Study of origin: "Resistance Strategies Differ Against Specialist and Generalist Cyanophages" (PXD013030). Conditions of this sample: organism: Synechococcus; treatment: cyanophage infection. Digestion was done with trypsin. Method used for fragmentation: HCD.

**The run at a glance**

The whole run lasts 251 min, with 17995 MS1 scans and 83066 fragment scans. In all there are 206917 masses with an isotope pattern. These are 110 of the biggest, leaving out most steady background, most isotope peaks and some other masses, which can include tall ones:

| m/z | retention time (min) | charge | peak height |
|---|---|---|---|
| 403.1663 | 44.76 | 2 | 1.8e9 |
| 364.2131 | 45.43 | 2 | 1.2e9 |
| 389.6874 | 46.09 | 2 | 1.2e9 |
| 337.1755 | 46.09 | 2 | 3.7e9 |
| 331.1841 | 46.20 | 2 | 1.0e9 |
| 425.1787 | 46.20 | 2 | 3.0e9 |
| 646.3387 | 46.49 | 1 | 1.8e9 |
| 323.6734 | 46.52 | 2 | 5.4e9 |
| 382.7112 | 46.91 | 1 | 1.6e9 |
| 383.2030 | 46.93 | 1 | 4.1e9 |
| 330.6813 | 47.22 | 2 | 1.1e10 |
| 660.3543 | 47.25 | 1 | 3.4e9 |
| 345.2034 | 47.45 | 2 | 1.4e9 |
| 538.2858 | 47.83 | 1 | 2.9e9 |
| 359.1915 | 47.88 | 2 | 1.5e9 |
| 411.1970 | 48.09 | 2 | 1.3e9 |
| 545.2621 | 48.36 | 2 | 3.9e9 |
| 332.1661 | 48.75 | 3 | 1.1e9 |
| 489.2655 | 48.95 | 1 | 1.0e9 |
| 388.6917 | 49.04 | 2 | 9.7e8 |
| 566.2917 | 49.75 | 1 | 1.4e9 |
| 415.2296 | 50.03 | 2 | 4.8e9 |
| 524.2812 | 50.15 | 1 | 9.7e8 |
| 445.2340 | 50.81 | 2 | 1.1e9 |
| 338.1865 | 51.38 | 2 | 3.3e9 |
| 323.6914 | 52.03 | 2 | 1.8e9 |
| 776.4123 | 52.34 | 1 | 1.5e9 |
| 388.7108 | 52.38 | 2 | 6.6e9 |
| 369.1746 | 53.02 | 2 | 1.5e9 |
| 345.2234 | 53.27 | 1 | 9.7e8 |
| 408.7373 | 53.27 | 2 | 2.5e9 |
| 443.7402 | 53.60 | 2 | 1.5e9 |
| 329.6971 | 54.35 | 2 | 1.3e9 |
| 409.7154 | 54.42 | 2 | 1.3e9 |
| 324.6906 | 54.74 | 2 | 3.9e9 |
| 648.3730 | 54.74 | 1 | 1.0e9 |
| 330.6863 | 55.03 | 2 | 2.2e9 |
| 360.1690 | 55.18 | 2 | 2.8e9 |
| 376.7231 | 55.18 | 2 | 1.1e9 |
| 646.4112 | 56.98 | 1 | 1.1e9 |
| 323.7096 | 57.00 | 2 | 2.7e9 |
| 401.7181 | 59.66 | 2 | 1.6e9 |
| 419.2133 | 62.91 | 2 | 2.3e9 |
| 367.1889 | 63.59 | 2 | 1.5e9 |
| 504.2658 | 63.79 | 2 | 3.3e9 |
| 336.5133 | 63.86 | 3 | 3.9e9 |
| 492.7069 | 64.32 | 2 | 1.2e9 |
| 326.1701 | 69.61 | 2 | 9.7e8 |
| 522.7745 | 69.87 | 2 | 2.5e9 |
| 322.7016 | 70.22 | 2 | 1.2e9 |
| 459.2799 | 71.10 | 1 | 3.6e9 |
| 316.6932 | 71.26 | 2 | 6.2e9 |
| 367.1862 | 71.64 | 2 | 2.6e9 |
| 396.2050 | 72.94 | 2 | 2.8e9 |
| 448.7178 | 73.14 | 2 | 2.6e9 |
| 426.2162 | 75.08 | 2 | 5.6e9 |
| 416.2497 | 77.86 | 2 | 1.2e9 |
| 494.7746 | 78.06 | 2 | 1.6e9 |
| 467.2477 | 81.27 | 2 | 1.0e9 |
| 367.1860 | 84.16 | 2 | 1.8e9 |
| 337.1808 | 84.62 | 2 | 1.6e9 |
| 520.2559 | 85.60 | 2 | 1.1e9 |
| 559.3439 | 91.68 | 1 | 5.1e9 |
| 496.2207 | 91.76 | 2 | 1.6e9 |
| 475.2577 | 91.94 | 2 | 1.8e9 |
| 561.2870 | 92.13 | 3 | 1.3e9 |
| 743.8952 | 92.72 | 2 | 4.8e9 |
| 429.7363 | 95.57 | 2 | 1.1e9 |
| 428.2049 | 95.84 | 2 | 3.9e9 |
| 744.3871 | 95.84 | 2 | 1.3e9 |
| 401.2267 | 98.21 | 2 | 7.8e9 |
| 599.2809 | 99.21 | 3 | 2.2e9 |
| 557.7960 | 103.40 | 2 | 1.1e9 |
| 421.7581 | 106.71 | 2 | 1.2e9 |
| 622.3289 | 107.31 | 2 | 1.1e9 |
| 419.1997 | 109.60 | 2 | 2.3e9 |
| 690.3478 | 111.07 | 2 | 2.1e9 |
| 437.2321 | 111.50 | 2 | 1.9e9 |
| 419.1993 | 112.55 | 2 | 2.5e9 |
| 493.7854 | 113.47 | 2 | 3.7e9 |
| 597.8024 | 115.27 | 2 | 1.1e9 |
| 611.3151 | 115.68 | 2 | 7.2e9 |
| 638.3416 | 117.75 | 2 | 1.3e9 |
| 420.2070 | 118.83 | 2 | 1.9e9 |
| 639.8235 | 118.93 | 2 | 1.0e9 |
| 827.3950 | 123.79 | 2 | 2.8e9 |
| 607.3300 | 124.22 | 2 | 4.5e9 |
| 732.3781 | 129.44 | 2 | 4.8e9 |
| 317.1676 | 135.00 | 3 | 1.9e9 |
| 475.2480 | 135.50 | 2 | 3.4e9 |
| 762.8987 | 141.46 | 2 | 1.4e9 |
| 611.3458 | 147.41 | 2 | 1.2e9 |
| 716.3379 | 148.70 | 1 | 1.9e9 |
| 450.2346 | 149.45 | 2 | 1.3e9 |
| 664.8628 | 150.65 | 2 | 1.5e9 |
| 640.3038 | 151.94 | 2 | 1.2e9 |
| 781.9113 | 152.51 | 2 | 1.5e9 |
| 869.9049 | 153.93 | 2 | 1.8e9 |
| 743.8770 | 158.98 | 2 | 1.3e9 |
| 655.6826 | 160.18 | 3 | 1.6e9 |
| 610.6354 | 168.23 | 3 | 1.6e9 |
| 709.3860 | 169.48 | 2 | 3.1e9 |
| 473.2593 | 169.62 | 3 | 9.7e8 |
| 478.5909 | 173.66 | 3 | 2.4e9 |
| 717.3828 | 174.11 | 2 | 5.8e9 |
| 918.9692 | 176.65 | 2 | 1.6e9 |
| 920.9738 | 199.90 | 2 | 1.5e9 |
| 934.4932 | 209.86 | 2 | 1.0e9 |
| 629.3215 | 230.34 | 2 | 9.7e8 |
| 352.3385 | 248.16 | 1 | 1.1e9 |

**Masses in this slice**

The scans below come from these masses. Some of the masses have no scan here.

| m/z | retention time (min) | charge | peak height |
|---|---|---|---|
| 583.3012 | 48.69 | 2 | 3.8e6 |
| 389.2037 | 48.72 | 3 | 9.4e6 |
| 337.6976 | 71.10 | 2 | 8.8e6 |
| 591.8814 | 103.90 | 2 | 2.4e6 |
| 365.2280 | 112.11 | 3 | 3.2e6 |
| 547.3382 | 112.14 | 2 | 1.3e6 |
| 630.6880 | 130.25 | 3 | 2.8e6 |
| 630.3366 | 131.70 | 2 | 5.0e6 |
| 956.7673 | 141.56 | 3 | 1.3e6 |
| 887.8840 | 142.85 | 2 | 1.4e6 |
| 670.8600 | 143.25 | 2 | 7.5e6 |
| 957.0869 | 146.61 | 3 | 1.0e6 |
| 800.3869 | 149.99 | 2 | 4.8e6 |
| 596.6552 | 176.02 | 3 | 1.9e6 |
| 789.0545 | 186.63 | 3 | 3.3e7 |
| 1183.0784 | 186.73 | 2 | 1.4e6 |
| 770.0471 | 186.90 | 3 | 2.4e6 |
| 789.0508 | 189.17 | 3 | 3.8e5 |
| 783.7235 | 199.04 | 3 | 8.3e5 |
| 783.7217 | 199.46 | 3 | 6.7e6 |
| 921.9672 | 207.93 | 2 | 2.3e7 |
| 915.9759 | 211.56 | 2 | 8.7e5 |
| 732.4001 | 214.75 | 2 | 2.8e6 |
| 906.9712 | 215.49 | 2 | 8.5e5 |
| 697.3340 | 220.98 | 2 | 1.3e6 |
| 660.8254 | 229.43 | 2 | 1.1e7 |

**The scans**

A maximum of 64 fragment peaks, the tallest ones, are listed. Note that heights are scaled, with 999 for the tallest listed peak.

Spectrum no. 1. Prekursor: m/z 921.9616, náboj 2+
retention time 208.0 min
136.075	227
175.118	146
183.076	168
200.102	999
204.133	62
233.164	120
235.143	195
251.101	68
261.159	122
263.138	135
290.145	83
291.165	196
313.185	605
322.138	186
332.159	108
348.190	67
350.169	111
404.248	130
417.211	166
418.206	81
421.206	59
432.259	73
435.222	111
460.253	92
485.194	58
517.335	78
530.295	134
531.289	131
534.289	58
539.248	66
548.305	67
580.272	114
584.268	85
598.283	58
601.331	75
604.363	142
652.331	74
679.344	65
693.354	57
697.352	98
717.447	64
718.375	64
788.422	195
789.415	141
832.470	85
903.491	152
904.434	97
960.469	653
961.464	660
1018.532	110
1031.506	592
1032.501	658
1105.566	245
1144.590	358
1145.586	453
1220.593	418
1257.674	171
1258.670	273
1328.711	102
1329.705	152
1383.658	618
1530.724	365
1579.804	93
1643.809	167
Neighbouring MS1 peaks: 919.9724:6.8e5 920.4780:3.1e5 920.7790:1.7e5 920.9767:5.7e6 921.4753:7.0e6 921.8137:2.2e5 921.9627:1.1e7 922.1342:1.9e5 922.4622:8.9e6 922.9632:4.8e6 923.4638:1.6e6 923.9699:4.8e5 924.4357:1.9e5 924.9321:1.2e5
Best hit: AQLFYDSDADLSLLSGK
Probability: 99%
Fragment matches: immonium Y at 136.075, b2-NH3 at 183.076, b2 at 200.102, y2 at 204.133, y3 at 291.165, b3 at 313.185, y4 at 404.248, a4 at 432.259, b4 at 460.253, y5 at 517.335, int LFYD at 539.248, y6 at 604.363, y7 at 717.447, y8 at 832.470, y10 at 1018.532, y11 at 1105.566, y12 at 1220.593, y13 at 1383.658, y14 at 1530.724, y15 at 1643.809
Probable second peptide in the scan: YVSYALLAGDASVLQDR [z=2] - y1 at 175.118, b2 at 263.138, y2 at 290.145, b3 at 350.169, y3 at 418.206, y4 at 531.289, b5 at 584.268, b6 at 697.352, y7 at 788.422, y9 at 960.469, y10 at 1031.506, y11 at 1144.590, y12 at 1257.674, y13 at 1328.711

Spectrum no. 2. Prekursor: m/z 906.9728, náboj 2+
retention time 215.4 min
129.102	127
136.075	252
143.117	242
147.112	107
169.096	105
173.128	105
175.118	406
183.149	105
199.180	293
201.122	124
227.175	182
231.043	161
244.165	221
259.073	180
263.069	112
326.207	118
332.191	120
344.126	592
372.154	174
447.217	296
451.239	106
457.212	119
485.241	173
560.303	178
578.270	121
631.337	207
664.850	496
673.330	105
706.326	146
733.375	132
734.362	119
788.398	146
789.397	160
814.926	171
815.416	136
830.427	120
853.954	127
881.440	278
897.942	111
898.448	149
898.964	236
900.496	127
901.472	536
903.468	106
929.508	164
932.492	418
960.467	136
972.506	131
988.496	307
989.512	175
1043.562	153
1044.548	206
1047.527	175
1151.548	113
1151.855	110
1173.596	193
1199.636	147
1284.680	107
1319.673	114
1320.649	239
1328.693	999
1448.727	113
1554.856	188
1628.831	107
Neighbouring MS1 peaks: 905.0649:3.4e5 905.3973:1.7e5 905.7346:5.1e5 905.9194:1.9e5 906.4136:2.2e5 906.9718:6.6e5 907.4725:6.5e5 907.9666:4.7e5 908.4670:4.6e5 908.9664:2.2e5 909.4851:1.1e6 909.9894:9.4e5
Best hit: M[+15.9949]E[-18.0106]IIPAIDLLQGSC[+57.0215]VR
Probability: 90%
Fragment matches: y1 at 175.118, b2 at 259.073, b3 at 372.154, b4 at 485.241, y5 at 578.270, y12^2 at 664.850, y6 at 706.326, b8 at 881.440, p-NH3^2 at 898.448, y8 at 932.492, y9 at 1047.527, y12 at 1328.693, y14 at 1554.856

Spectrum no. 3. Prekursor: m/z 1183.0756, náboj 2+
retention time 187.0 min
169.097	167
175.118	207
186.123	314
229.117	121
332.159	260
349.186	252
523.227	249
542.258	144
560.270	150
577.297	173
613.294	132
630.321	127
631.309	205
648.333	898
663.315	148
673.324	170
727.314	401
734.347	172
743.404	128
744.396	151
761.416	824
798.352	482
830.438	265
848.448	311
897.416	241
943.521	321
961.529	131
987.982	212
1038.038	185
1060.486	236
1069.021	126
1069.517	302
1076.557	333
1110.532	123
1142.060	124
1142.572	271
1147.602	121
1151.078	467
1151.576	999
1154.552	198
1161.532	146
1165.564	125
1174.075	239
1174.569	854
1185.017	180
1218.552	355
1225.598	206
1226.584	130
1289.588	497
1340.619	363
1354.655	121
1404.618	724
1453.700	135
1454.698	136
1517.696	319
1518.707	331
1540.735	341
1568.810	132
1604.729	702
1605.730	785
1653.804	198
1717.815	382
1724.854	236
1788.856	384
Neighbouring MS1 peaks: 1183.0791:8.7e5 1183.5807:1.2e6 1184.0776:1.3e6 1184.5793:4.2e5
Best hit: EVYK[+57.0215]ALSIDAGTYVAGFSNM[+15.9949]R
Probability: 70%
Fragment matches: y1 at 175.118, b2 at 229.117, int YK[+57.0215] at 349.186, y4 at 523.227, b4-NH3 at 560.270, b4 at 577.297, b5-H2O at 630.321, b5-NH3 at 631.309, b5 at 648.333, y6-CH4SO at 663.315, y6 at 727.314, b6-H2O at 743.404, b6-NH3 at 744.396, b6 at 761.416, y7 at 798.352, b7-H2O at 830.438, b7 at 848.448, y8 at 897.416, b8-H2O at 943.521, b8 at 961.529, y9 at 1060.486, y19^2 at 1069.021, y19^2 13C at 1069.517, b9 at 1076.557, b10 at 1147.602, p-CH4SO^2 at 1151.078, p-CH4SO^2 13C at 1151.576, y11-CH4SO at 1154.552, y10 at 1161.532, p-H2O^2 at 1174.075, p-NH3^2 at 1174.569, y11 at 1218.552, y12-CH4SO at 1225.598, y12 at 1289.588, y13-CH4SO at 1340.619, y13 at 1404.618, y14-CH4SO at 1453.700, y14-CH4SO 13C at 1454.698, y14 at 1517.696, y14 13C at 1518.707, y15-CH4SO at 1540.735, y15 at 1604.729, y15 13C at 1605.730, y16 at 1717.815, y17-CH4SO at 1724.854, y17 at 1788.856

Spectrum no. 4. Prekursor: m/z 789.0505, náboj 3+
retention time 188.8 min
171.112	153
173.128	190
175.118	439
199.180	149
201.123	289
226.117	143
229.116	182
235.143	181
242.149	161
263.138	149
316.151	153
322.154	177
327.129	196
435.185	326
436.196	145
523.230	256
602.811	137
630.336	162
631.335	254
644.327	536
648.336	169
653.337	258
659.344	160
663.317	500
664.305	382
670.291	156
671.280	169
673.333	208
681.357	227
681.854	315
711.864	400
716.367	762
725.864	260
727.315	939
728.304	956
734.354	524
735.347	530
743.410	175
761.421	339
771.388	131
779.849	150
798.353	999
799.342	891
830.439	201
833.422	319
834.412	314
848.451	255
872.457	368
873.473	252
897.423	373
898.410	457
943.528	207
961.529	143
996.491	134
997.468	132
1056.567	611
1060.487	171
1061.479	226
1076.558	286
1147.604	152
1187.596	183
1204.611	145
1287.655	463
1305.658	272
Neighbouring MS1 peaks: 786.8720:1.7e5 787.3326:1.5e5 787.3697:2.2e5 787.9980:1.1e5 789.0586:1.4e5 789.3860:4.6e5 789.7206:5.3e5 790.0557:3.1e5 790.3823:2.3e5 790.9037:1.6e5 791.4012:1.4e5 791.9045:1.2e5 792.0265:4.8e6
Best hit: EVYK[+57.0215]ALSIDAGTYVAGFSNM[+15.9949]R
Probability: 65%
Fragment matches: int VA at 171.112, y1 at 175.118, a2 at 201.123, b2 at 229.116, int VY-CO at 235.143, int VY at 263.138, int SID at 316.151, y2 at 322.154, y3 at 436.196, y4 at 523.230, b11^2 at 602.811, b12-H2O^2 at 644.327, b5 at 648.336, b12^2 at 653.337, y6-CH4SO at 663.317, y5 at 670.291, b13-H2O^2 at 725.864, y6 at 727.315, y7-CH4SO at 734.354, b6-H2O at 743.410, b6 at 761.421, y7 at 798.353, b7-H2O at 830.439, y8-CH4SO at 833.422, b7 at 848.451, y8 at 897.423, b8-H2O at 943.528, b8 at 961.529, y9-CH4SO at 996.491, y9 at 1060.487, b9 at 1076.558, b10 at 1147.604, b11-NH3 at 1187.596, b11 at 1204.611, b12-H2O at 1287.655, b12 at 1305.658

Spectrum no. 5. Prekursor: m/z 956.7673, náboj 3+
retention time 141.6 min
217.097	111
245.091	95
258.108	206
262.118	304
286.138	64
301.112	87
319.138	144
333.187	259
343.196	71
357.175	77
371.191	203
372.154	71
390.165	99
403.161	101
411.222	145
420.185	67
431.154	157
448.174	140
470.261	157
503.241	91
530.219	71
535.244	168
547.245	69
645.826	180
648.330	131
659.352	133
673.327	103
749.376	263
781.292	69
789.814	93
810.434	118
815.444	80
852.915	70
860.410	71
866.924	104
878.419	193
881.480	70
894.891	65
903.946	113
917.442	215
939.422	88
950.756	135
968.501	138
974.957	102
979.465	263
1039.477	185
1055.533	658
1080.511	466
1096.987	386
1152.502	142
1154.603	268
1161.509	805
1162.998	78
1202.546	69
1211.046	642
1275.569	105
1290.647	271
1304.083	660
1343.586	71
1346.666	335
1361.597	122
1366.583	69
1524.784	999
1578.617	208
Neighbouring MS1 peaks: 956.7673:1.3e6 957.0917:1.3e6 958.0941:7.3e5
Best hit: FNGEVEDEDEREEPITTETLSDGTR
Probability: 90%
Fragment matches: b2-NH3 at 245.091, b2 at 262.118, int GEV at 286.138, int NGE at 301.112, b3 at 319.138, y3 at 333.187, a4 at 420.185, b4-NH3 at 431.154, b4 at 448.174, b5-NH3 at 530.219, y5 at 535.244, b5 at 547.245, y12^2 at 645.826, y6 at 648.330, y7 at 749.376, b13-NH3^2 at 781.292, b13^2 at 789.814, y15^2 at 852.915, y8-H2O at 860.410, y8 at 878.419, b15^2 at 894.891, y16^2 at 917.442, p-H2O^3 at 950.756, y17^2 at 974.957, y9 at 979.465, y18^2 at 1039.477, y10 at 1080.511, y19^2 at 1096.987, y20-H2O^2 at 1152.502, y20^2 at 1161.509, y21-NH3^2 at 1202.546, y22^2 at 1275.569, y12 at 1290.647, y23^2 at 1304.083, b13 at 1578.617

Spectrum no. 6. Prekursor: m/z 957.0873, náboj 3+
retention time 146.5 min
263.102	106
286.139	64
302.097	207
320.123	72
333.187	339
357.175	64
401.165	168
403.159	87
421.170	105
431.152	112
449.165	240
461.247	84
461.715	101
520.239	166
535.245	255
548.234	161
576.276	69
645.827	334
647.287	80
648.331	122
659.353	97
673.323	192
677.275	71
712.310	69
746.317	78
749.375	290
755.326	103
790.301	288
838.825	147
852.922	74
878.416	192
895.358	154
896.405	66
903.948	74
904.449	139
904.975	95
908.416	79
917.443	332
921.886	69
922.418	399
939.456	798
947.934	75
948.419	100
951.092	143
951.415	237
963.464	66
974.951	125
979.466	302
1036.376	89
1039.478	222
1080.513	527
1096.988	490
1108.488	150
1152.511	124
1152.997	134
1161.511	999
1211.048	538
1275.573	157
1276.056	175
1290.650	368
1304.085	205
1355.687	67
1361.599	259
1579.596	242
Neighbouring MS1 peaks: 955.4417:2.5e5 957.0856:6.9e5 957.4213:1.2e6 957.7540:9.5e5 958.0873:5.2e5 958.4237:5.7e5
Relative to scan 5, this peptide measures about 0.96 Da heavier. Recurring here: that scan's y15^2, y16^2, y17^2, y18^2, y19^2, y20^2, y22^2 and y23^2. Moved by the same mass, divided by the ion's charge: scan 5's b13 to 1579.596, b13^2 to 790.301.
Best hit: FN[+0.9840]GEVEDEDEREEPITTETLSDGTR
Probability: 98%
Fragment matches: b2 at 263.102, int GEV at 286.139, int N[+0.9840]GE at 302.097, b3 at 320.123, y3 at 333.187, int N[+0.9840]GEV at 401.165, a4 at 421.170, b4-H2O at 431.152, b4 at 449.165, a5 at 520.239, y5 at 535.245, b5 at 548.234, y12^2 at 645.827, y6 at 648.331, b6 at 677.275, y7 at 749.375, b13^2 at 790.301, b14^2 at 838.825, y15^2 at 852.922, y8 at 878.416, y16^2 at 917.443, p-H2O^3 at 951.092, p-NH3^3 at 951.415, y17^2 at 974.951, y9 at 979.466, b9 at 1036.376, y18^2 at 1039.478, y10 at 1080.513, y19^2 at 1096.988, y20-H2O^2 at 1152.511, y20-NH3^2 at 1152.997, y20^2 at 1161.511, y21^2 at 1211.048, y22^2 at 1275.573, y12 at 1290.650, y23^2 at 1304.085, y24^2 at 1361.599, b13 at 1579.596

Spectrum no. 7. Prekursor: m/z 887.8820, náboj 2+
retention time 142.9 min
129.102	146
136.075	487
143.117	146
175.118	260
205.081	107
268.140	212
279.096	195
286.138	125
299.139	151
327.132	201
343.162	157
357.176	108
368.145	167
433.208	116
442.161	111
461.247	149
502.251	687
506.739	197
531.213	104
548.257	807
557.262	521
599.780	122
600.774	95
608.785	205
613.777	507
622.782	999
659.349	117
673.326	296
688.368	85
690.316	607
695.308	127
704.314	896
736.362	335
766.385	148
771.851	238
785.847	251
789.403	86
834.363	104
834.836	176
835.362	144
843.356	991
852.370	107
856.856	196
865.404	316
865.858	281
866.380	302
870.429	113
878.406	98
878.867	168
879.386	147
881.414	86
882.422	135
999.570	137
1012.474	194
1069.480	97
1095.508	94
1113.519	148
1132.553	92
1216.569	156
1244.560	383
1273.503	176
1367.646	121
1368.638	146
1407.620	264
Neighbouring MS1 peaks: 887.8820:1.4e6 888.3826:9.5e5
Best hit: [-17.0265]-QRPHPHEFTMYYDA
Probability: 99%
Fragment matches: immonium Y at 136.075, y2 at 205.081, b2 at 268.140, int YD at 279.096, int YY-CO at 299.139, int YY at 327.132, y3 at 368.145, b7^2 at 433.208, int YYD at 442.161, b4 at 502.251, b8^2 at 506.739, y4 at 531.213, b9-H2O^2 at 548.257, b9^2 at 557.262, b10-H2O^2 at 613.777, b10^2 at 622.782, b11-H2O^2 at 695.308, b11^2 at 704.314, b6 at 736.362, b12^2 at 785.847, b13-H2O^2 at 834.363, b13^2 at 843.356, b7 at 865.404, b8 at 1012.474, b9-H2O at 1095.508, b9 at 1113.519, a10 at 1216.569, b10 at 1244.560, y10 at 1273.503, b11 at 1407.620

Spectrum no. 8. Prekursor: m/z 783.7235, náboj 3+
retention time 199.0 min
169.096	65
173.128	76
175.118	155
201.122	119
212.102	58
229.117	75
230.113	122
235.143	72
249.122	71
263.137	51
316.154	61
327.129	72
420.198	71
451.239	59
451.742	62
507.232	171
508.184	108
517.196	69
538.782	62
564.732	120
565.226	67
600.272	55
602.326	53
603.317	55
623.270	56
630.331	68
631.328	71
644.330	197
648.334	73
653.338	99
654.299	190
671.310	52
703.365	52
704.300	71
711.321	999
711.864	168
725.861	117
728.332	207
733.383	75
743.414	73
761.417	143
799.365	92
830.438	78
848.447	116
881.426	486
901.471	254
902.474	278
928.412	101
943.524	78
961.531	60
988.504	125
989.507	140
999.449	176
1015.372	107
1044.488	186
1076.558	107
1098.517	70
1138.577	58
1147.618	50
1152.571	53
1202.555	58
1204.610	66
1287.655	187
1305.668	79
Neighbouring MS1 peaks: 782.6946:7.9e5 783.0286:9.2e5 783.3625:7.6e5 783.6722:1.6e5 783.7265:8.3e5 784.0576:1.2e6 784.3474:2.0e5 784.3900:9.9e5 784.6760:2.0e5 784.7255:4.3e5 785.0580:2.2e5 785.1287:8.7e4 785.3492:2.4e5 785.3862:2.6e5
Best hit: EVYK[+57.0215]ALSIDAGTYVAGFSNMR
Probability: 65%
Fragment matches: y1 at 175.118, a2 at 201.122, int AGT-H2O at 212.102, b2 at 229.117, int AGT at 230.113, int VY-CO at 235.143, int VY at 263.137, b5-NH3^2 at 316.154, y3 at 420.198, y4 at 507.232, b9^2 at 538.782, b12-H2O^2 at 644.330, b5 at 648.334, b12^2 at 653.338, y5 at 654.299, y6 at 711.321, b13-H2O^2 at 725.861, b6 at 761.417, b7-H2O at 830.438, b7 at 848.447, y8 at 881.426, b8-H2O at 943.524, b8 at 961.531, y9 at 1044.488, b9 at 1076.558, y11 at 1202.555, b11 at 1204.610, b12-H2O at 1287.655, b12 at 1305.668

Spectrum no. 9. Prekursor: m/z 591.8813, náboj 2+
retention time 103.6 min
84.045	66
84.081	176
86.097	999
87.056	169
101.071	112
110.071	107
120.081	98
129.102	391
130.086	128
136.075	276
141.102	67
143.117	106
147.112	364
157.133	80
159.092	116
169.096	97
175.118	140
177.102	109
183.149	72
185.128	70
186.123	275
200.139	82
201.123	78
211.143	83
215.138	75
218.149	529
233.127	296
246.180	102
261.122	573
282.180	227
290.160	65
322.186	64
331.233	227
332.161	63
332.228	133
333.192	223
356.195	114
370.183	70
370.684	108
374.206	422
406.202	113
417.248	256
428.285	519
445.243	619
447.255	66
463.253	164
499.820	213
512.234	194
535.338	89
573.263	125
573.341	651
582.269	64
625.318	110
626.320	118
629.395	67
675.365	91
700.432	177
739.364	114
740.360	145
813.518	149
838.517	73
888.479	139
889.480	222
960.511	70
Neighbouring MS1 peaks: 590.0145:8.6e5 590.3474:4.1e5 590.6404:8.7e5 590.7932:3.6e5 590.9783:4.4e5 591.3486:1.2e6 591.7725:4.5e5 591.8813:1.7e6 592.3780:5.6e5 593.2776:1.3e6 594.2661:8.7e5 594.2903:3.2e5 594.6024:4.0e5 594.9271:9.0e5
Best hit: unidentified

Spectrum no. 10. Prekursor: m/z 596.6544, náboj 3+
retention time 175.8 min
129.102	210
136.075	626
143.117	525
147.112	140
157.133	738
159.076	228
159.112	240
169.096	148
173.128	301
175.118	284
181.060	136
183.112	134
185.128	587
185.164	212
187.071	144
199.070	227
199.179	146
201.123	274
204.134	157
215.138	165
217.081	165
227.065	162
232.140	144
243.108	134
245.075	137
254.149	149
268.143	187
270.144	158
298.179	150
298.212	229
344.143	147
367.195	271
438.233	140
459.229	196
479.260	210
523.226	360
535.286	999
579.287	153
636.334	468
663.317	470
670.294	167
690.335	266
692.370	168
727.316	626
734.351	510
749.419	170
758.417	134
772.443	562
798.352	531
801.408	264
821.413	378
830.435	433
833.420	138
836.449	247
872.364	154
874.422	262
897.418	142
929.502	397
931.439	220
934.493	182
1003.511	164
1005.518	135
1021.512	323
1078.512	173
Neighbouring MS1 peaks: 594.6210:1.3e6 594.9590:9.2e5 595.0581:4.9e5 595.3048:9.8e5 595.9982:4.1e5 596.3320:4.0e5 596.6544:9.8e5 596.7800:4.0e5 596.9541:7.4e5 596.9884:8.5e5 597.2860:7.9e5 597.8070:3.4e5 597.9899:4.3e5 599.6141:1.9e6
Best hit: EDPVRLELSLTPAYGK
Probability: 99%
Fragment matches: y1-H2O at 129.102, immonium Y at 136.075, y1 at 147.112, y2 at 204.134, a2 at 217.081, b2-H2O at 227.065, b2 at 245.075, y5^2 at 268.143, int TPA at 270.144, y3 at 367.195, y4 at 438.233, y5 at 535.286, b5-H2O at 579.287, y6 at 636.334, b6-H2O at 692.370, y7 at 749.419, y14^2 at 772.443, y8 at 836.449, b8-H2O at 934.493

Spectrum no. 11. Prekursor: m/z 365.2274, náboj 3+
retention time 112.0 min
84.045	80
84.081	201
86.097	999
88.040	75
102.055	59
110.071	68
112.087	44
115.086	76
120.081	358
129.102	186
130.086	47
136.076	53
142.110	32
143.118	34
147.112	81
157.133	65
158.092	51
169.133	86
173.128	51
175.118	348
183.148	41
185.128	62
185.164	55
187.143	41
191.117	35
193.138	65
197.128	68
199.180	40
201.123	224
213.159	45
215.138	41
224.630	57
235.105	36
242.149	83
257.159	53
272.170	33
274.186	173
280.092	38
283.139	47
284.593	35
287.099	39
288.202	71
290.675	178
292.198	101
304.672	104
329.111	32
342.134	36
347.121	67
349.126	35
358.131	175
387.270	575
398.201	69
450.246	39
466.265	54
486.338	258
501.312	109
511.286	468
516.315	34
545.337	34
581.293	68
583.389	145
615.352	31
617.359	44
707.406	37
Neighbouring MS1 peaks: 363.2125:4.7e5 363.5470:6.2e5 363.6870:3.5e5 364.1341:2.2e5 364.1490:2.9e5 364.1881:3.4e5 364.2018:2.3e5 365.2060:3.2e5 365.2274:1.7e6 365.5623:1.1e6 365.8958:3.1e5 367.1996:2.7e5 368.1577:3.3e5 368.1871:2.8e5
Best hit: DGKPLPVIVR
Probability: 99%
Fragment matches: immonium K-NH3 at 84.081, immonium L/I at 86.097, a1 at 88.040, immonium R-NH3 at 112.087, y1-NH3 at 158.092, int PV-CO at 169.133, y1 at 175.118, int VI-CO at 185.164, int PV at 197.128, int VI at 213.159, y2-NH3 at 257.159, y2 at 274.186, b3-H2O at 283.139, y5^2 at 292.198, b6^2 at 304.672, y3 at 387.270, b4 at 398.201, y4 at 486.338, b5 at 511.286, y5 at 583.389, b7 at 707.406

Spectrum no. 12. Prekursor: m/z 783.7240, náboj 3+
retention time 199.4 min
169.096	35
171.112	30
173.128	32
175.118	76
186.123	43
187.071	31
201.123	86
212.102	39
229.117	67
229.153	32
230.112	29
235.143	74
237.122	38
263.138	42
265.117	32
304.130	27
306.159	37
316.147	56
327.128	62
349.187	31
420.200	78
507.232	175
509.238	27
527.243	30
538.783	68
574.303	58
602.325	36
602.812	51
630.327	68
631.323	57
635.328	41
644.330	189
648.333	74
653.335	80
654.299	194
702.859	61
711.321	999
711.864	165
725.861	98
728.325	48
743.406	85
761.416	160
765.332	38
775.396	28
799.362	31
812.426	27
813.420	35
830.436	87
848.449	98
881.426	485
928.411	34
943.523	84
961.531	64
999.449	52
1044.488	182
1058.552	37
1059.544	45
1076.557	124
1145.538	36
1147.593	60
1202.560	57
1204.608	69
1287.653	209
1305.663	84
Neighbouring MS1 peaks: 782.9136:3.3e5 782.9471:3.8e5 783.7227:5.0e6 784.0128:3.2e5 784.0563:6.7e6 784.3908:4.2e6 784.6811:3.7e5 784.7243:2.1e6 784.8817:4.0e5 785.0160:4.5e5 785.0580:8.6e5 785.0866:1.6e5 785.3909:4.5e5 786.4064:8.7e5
Best hit: EVYK[+57.0215]ALSIDAGTYVAGFSNMR
Probability: 70%
Fragment matches: int VA at 171.112, y1 at 175.118, int DA at 187.071, a2 at 201.123, int AGT-H2O at 212.102, b2 at 229.117, int AGT at 230.112, int VY-CO at 235.143, int TY-CO at 237.122, int VY at 263.138, int TY at 265.117, y2 at 306.159, int SID at 316.147, int YK[+57.0215] at 349.187, y3 at 420.200, y4 at 507.232, b9^2 at 538.783, b10^2 at 574.303, b11^2 at 602.812, b5-H2O at 630.327, b12-H2O^2 at 644.330, b5 at 648.333, b12^2 at 653.335, y5 at 654.299, y6 at 711.321, b13-H2O^2 at 725.861, b6-H2O at 743.406, b6 at 761.416, y7-NH3 at 765.332, b14-H2O^2 at 775.396, b7-H2O at 830.436, b7 at 848.449, y8 at 881.426, b8-H2O at 943.523, b8 at 961.531, y9 at 1044.488, b9-H2O at 1058.552, b9 at 1076.557, y10 at 1145.538, b10 at 1147.593, y11 at 1202.560, b11 at 1204.608, b12-H2O at 1287.653, b12 at 1305.663

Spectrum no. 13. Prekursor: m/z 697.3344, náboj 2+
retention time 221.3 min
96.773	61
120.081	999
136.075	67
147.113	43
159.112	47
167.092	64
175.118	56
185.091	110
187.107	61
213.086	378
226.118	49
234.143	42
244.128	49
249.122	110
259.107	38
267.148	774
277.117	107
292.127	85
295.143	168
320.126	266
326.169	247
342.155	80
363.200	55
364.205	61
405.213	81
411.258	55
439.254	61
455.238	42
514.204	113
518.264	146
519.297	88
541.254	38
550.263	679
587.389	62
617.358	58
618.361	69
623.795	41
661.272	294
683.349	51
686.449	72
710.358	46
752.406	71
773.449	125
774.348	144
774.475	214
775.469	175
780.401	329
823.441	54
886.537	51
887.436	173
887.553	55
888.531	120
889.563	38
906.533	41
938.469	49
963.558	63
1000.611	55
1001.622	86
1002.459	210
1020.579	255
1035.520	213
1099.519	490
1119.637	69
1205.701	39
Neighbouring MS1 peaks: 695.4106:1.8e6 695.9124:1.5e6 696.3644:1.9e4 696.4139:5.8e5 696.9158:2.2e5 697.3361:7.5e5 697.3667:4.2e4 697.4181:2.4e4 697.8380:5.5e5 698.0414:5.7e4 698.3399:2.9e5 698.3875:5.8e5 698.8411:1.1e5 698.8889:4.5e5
Best hit: FFPDLLFH[+57.0215]PM[+15.9949]G
Probability: 85%
Close rivals: FFPDLLFH[+57.0215]P[+15.9949]MG (confidence 5%)
Localization is not certain.
Fragment matches, assuming the first: immonium F at 120.081, int PD-CO at 185.091, int PD at 213.086, a2 at 267.148, b2 at 295.143, y3 at 320.126, int PDL at 326.169, int FH[+57.0215] at 342.155, int PDLL at 439.254, int LFH[+57.0215] at 455.238, y4 at 514.204, y9-CH4SO^2 at 518.264, y9-H2O^2 at 541.254, y9^2 at 550.263, y10^2 at 623.795, y5 at 661.272, y6-CH4SO at 710.358, y6 at 774.348, int PDLLFH[+57.0215] at 780.401, y7-CH4SO at 823.441, y7 at 887.436, y8-CH4SO at 938.469, y8 at 1002.459, y9-CH4SO at 1035.520, y9 at 1099.519

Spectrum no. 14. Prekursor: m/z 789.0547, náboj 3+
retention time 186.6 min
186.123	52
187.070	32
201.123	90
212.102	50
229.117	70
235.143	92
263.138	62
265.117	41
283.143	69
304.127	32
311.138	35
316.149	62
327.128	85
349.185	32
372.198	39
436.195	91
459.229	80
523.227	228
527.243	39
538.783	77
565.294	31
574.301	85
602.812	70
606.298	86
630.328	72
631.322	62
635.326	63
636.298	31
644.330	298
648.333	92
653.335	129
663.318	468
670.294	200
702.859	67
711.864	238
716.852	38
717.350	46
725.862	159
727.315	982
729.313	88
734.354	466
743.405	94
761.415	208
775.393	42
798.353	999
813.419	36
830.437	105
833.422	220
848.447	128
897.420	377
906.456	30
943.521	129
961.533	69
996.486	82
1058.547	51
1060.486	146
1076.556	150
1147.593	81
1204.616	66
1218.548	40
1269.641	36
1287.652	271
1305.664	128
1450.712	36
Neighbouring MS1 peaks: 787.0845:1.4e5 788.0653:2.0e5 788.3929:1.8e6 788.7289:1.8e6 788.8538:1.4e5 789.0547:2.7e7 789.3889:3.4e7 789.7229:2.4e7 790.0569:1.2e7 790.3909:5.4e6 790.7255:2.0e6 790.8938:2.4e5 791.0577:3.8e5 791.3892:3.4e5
Best hit: EVYK[+57.0215]ALSIDAGTYVAGFSNM[+15.9949]R
Probability: 65%
Fragment matches: int DA at 187.070, a2 at 201.123, b2 at 229.117, int VY-CO at 235.143, int VY at 263.138, int TY at 265.117, int SID at 316.149, int YK[+57.0215] at 349.185, y3-CH4SO at 372.198, y3 at 436.195, y4-CH4SO at 459.229, y4 at 523.227, b9^2 at 538.783, b10-H2O^2 at 565.294, b10^2 at 574.301, b11^2 at 602.812, y5-CH4SO at 606.298, y12-H2O^2 at 636.298, b12-H2O^2 at 644.330, b5 at 648.333, b12^2 at 653.335, y6-CH4SO at 663.318, y5 at 670.294, b13-H2O^2 at 725.862, y6 at 727.315, y7-CH4SO at 734.354, b6-H2O at 743.405, b6 at 761.415, b14-H2O^2 at 775.393, y7 at 798.353, b7-H2O at 830.437, y8-CH4SO at 833.422, b7 at 848.447, y8 at 897.420, b8-H2O at 943.521, b8 at 961.533, y9-CH4SO at 996.486, b9-H2O at 1058.547, y9 at 1060.486, b9 at 1076.556, b10 at 1147.593, b11 at 1204.616, y11 at 1218.548, b12-H2O at 1287.652, b12 at 1305.664, b13-H2O at 1450.712

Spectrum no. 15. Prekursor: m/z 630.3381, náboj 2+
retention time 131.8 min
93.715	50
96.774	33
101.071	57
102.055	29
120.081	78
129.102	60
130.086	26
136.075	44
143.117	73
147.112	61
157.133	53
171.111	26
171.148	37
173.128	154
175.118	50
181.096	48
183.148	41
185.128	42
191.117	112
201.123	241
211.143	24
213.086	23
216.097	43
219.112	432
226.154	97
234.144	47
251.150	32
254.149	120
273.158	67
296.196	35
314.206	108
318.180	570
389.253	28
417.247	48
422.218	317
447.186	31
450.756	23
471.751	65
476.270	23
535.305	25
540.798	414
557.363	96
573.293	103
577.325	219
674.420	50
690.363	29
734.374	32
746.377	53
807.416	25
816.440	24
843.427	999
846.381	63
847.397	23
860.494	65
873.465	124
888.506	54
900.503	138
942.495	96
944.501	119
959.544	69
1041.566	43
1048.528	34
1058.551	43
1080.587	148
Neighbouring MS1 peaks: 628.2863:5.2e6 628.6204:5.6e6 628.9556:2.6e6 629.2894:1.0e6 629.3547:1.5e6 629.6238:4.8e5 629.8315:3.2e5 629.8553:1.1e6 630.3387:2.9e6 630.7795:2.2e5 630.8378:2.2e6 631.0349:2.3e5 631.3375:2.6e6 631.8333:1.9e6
Best hit: AFVVPGSEQVAR
Probability: 90%
Fragment matches: immonium Q at 101.071, immonium E at 102.055, immonium F at 120.081, int VA-CO at 143.117, int VA at 171.111, y1 at 175.118, a2 at 191.117, b2 at 219.112, int VPG at 254.149, int VVP at 296.196, b3 at 318.180, a4 at 389.253, b4 at 417.247, y8^2 at 422.218, y9^2 at 471.751, y7 at 746.377, y8 at 843.427, y9 at 942.495, y10 at 1041.566

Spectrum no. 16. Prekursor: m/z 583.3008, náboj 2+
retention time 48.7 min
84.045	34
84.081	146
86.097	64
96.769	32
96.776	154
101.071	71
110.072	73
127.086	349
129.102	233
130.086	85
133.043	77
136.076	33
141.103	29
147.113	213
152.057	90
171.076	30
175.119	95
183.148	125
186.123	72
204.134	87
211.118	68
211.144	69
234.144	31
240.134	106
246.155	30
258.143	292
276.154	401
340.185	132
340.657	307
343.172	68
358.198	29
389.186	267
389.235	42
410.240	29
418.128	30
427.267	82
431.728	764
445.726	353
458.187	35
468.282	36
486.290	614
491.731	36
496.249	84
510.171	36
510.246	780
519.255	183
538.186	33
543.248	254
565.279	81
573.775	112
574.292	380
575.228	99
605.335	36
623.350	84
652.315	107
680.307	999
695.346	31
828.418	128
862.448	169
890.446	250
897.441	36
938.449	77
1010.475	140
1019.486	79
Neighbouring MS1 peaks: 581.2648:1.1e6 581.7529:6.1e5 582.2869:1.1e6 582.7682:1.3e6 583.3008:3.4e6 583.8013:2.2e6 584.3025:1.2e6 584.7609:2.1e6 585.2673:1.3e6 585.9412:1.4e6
Best hit: ARDAEHPIEK
Probability: 99%
Fragment matches: immonium E-H2O at 84.045, immonium K-NH3 at 84.081, immonium L/I at 86.097, immonium H at 110.072, y1-H2O at 129.102, y1-NH3 at 130.086, y1 at 147.113, int PI-CO at 183.148, b2-NH3 at 211.118, int PI at 211.144, y2-H2O at 258.143, y2 at 276.154, int PIE at 340.185, b6^2 at 340.657, b3 at 343.172, b7^2 at 389.186, y3 at 389.235, b8^2 at 445.726, y4-H2O at 468.282, y4 at 486.290, b9^2 at 510.246, b5 at 543.248, p-H2O^2 at 574.292, y5-H2O at 605.335, y5 at 623.350, a6 at 652.315, b6 at 680.307, a8 at 862.448, b8 at 890.446, y8 at 938.449, b9 at 1019.486

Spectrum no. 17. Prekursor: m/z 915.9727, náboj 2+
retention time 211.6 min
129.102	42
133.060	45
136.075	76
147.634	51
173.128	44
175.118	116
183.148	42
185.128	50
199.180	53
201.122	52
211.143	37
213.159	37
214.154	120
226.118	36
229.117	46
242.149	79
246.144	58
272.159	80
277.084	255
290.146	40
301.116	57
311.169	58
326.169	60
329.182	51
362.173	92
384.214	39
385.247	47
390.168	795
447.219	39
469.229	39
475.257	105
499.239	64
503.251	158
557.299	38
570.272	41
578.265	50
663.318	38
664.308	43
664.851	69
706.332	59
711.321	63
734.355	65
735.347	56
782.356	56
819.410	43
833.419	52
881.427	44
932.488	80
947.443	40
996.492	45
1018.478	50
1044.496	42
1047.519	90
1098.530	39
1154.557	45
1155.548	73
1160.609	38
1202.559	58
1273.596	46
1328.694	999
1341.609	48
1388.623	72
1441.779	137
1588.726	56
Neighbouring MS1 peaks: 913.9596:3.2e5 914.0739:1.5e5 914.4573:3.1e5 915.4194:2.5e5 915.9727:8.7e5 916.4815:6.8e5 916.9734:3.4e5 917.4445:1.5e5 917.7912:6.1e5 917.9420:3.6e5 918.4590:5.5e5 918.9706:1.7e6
Compared with scan 2, this peptide measures about 18.00 Da heavier. The peaks in common include scan 2's y1, y5, y6, y8, y9, y12 and y12^2. Moved by the same mass: that scan's b4 to 503.251.
Best hit: M[+15.9949]EIIPAIDLLQGSC[+57.0215]VR
Probability: 99%
Fragment matches: y1 at 175.118, int IP-CO at 183.148, int AI at 185.128, int ID-CO at 201.122, int IP at 211.143, int LQ-CO at 214.154, int ID at 229.117, int LQ at 242.149, b2 at 277.084, b3-CH4SO at 326.169, a3 at 362.173, b3 at 390.168, a4 at 475.257, b4 at 503.251, y5 at 578.265, y12^2 at 664.851, y6 at 706.332, y7 at 819.410, y8 at 932.488, y9 at 1047.519, y10 at 1160.609, y12 at 1328.694, y13 at 1441.779

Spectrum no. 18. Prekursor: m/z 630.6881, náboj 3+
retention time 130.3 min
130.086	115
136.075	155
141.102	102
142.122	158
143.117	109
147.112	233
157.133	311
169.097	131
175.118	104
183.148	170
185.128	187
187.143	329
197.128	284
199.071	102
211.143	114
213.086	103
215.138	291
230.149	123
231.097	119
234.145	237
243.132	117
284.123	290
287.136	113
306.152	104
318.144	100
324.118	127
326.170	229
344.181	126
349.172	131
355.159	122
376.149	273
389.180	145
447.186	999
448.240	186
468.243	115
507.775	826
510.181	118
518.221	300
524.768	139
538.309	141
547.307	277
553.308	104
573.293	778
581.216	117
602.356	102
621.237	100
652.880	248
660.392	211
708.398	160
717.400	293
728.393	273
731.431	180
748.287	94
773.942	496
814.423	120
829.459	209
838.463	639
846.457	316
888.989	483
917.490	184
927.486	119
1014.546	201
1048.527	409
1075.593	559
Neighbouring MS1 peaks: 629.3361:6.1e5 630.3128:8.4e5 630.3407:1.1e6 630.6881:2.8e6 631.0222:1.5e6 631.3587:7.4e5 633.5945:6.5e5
Best hit: LTELETKPK[+57.0215]VFETGIK
Probability: 70%
Fragment matches: y1-NH3 at 130.086, y1 at 147.112, a2 at 187.143, b2-H2O at 197.128, b2 at 215.138, b3-H2O at 326.170, b3 at 344.181, b8-NH3^2 at 448.240, y9^2 at 538.309, y5 at 547.307, y10^2 at 602.356, y11^2 at 652.880, y12-H2O^2 at 708.398, y12^2 at 717.400, b12-NH3^2 at 728.393, y13^2 at 773.942, y14-H2O^2 at 829.459, y14^2 at 838.463, y15^2 at 888.989

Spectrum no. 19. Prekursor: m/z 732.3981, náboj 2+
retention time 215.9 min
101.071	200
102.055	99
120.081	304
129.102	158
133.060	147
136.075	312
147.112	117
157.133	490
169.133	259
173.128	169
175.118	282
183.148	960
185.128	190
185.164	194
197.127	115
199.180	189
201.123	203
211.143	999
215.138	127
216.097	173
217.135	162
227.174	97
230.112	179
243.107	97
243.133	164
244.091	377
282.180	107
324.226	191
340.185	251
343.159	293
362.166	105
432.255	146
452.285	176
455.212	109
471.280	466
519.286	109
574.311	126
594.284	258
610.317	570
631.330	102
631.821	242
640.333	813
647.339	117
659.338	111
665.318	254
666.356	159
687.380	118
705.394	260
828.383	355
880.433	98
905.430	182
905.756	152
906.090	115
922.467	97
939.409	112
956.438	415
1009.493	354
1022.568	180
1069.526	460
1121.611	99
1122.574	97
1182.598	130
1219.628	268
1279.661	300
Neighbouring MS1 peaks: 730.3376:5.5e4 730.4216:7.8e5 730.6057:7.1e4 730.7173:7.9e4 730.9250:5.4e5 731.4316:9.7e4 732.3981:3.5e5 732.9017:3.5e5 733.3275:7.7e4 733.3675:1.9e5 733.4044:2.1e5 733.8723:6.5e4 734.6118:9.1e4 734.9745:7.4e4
Best hit: none found

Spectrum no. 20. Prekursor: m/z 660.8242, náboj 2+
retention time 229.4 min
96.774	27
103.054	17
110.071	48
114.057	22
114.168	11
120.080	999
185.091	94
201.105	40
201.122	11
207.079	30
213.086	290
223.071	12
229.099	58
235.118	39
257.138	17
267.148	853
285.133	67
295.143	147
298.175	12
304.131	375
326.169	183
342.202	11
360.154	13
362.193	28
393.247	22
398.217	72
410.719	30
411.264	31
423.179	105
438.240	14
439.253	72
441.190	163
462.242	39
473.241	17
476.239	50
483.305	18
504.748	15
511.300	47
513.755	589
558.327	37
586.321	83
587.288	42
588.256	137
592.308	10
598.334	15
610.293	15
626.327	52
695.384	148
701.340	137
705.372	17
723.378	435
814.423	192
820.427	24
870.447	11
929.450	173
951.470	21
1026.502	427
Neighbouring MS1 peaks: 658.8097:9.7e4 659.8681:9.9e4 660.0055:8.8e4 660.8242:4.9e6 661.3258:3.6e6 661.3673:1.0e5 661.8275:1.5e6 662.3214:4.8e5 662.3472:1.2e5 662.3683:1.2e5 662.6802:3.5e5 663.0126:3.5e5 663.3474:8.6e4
Against scan 13, this peptide measures about 73.02 Da lighter. Recurring here: that scan's b2. Moved by the same mass: that scan's y4 to 441.190, y5 to 588.256, y6 to 701.340, y7 to 814.423, y8 to 929.450.
Best hit: FFPDLLFHPMG
Probability: 99%
Fragment matches: immonium H at 110.071, immonium F at 120.080, int PD-CO at 185.091, int PM-CO at 201.105, y2 at 207.079, int PD at 213.086, int PM at 229.099, int HP at 235.118, int FH-CO at 257.138, a2 at 267.148, int FH at 285.133, b2 at 295.143, y3 at 304.131, int PDL at 326.169, int DLL at 342.202, int FPD at 360.154, int LFH at 398.217, y4-H2O at 423.179, int PDLL at 439.253, y4 at 441.190, int FPDL at 473.241, y9-H2O^2 at 504.748, int LLFH at 511.300, y9^2 at 513.755, int PDLLF at 586.321, y10^2 at 587.288, y5 at 588.256, y6 at 701.340, int PDLLFH at 723.378, y7 at 814.423, y8 at 929.450, y9 at 1026.502

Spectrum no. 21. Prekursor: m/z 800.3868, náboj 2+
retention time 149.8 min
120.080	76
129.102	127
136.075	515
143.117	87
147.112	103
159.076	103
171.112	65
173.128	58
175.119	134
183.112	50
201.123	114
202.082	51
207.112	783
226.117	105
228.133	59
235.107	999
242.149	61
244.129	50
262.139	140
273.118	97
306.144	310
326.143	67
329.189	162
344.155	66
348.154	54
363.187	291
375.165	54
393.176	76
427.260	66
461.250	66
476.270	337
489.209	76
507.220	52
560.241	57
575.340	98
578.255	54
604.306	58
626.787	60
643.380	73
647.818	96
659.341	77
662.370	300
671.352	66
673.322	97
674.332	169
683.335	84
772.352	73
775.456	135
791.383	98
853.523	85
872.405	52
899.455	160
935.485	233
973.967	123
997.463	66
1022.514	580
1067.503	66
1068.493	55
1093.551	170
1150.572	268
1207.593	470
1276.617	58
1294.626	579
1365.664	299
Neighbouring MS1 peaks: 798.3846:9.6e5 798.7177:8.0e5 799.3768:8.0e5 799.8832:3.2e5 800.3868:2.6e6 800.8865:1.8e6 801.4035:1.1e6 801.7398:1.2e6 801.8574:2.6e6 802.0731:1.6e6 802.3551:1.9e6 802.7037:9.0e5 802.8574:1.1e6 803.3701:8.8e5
Best hit: AYASGGASC[+57.0215]LSVLTDK
Probability: 99%
Fragment matches: y1-H2O at 129.102, immonium Y at 136.075, y1 at 147.112, int AS at 159.076, int LS-CO at 173.128, int LS-H2O at 183.112, int LS at 201.123, int SGG at 202.082, a2 at 207.112, b2 at 235.107, y2-H2O at 244.129, y2 at 262.139, int ASGG at 273.118, b3 at 306.144, y3 at 363.187, b4-H2O at 375.165, b4 at 393.176, y4 at 476.270, b6-H2O at 489.209, b6 at 507.220, b7-H2O at 560.241, y5 at 575.340, b7 at 578.255, y12^2 at 604.306, y13^2 at 647.818, y6 at 662.370, y14-H2O^2 at 674.332, y14^2 at 683.335, y7 at 775.456, p-H2O^2 at 791.383, y8 at 935.485, y9 at 1022.514, y10 at 1093.551, y11 at 1150.572, y12 at 1207.593, y13-H2O at 1276.617, y13 at 1294.626, y14 at 1365.664

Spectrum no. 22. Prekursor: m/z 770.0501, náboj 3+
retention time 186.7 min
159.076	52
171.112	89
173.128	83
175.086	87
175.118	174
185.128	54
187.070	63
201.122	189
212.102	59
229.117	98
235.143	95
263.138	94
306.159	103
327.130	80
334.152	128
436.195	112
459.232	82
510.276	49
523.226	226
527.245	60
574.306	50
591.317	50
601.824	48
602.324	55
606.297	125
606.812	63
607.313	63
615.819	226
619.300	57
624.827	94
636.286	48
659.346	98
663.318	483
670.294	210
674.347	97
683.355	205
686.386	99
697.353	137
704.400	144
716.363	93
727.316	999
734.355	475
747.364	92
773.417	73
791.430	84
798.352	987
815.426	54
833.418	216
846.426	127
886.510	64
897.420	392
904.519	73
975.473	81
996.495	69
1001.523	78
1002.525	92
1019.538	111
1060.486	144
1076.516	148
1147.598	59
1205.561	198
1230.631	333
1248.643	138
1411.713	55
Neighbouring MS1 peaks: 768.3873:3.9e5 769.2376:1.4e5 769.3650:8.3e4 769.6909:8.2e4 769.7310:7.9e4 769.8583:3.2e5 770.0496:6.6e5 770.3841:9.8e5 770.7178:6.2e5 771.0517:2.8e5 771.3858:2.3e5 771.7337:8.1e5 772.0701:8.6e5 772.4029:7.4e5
Best hit: EVYKALSIDAGTYVAGFSNM[+15.9949]R
Probability: 99%
Fragment matches: int GT at 159.076, int VA at 171.112, y1 at 175.118, int AL at 185.128, int DA at 187.070, a2 at 201.122, b2 at 229.117, int VY-CO at 235.143, int VY at 263.138, y3 at 436.195, y4-CH4SO at 459.232, b9^2 at 510.276, y4 at 523.226, b11^2 at 574.306, b5 at 591.317, y5-CH4SO at 606.297, b12-H2O^2 at 615.819, b12^2 at 624.827, y12-H2O^2 at 636.286, y6-CH4SO at 663.318, y5 at 670.294, b6-H2O at 686.386, b13-H2O^2 at 697.353, b6 at 704.400, y6 at 727.316, y7-CH4SO at 734.355, b7-H2O at 773.417, b7 at 791.430, y7 at 798.352, b8-H2O at 886.510, y8 at 897.420, b8 at 904.519, b9-H2O at 1001.523, b9-NH3 at 1002.525, b9 at 1019.538, y9 at 1060.486, b11 at 1147.598, b12-H2O at 1230.631, b12 at 1248.643, b13 at 1411.713

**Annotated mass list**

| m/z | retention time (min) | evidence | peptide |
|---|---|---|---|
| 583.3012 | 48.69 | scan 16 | ARDAEHPIEK |
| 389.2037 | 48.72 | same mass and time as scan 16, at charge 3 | ARDAEHPIEK |
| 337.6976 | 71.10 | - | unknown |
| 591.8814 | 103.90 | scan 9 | unknown |
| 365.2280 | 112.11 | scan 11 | DGKPLPVIVR |
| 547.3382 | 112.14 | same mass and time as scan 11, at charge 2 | DGKPLPVIVR |
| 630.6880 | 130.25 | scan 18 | LTELETKPK[+57.0215]VFETGIK (uncertain) |
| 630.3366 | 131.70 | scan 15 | AFVVPGSEQVAR |
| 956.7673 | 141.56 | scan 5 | FNGEVEDEDEREEPITTETLSDGTR |
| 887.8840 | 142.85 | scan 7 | [-17.0265]-QRPHPHEFTMYYDA |
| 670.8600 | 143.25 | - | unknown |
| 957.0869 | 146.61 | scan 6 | FN[+0.9840]GEVEDEDEREEPITTETLSDGTR |
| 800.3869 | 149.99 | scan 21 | AYASGGASC[+57.0215]LSVLTDK |
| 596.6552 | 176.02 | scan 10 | EDPVRLELSLTPAYGK |
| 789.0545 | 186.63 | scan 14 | EVYK[+57.0215]ALSIDAGTYVAGFSNM[+15.9949]R (uncertain) |
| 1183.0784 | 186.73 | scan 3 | EVYK[+57.0215]ALSIDAGTYVAGFSNM[+15.9949]R (uncertain) |
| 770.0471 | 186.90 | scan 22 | EVYKALSIDAGTYVAGFSNM[+15.9949]R |
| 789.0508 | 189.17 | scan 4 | EVYK[+57.0215]ALSIDAGTYVAGFSNM[+15.9949]R (uncertain) |
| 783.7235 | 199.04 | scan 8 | EVYK[+57.0215]ALSIDAGTYVAGFSNMR (uncertain) |
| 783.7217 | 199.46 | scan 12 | EVYK[+57.0215]ALSIDAGTYVAGFSNMR (uncertain) |
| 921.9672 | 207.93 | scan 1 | AQLFYDSDADLSLLSGK |
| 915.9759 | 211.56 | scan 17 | M[+15.9949]EIIPAIDLLQGSC[+57.0215]VR |
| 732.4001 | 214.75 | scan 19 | unknown |
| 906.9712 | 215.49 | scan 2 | M[+15.9949]E[-18.0106]IIPAIDLLQGSC[+57.0215]VR |
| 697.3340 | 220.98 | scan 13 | FFPDLLFH[+57.0215]PM[+15.9949]G (site uncertain) |
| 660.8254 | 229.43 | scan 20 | FFPDLLFHPMG |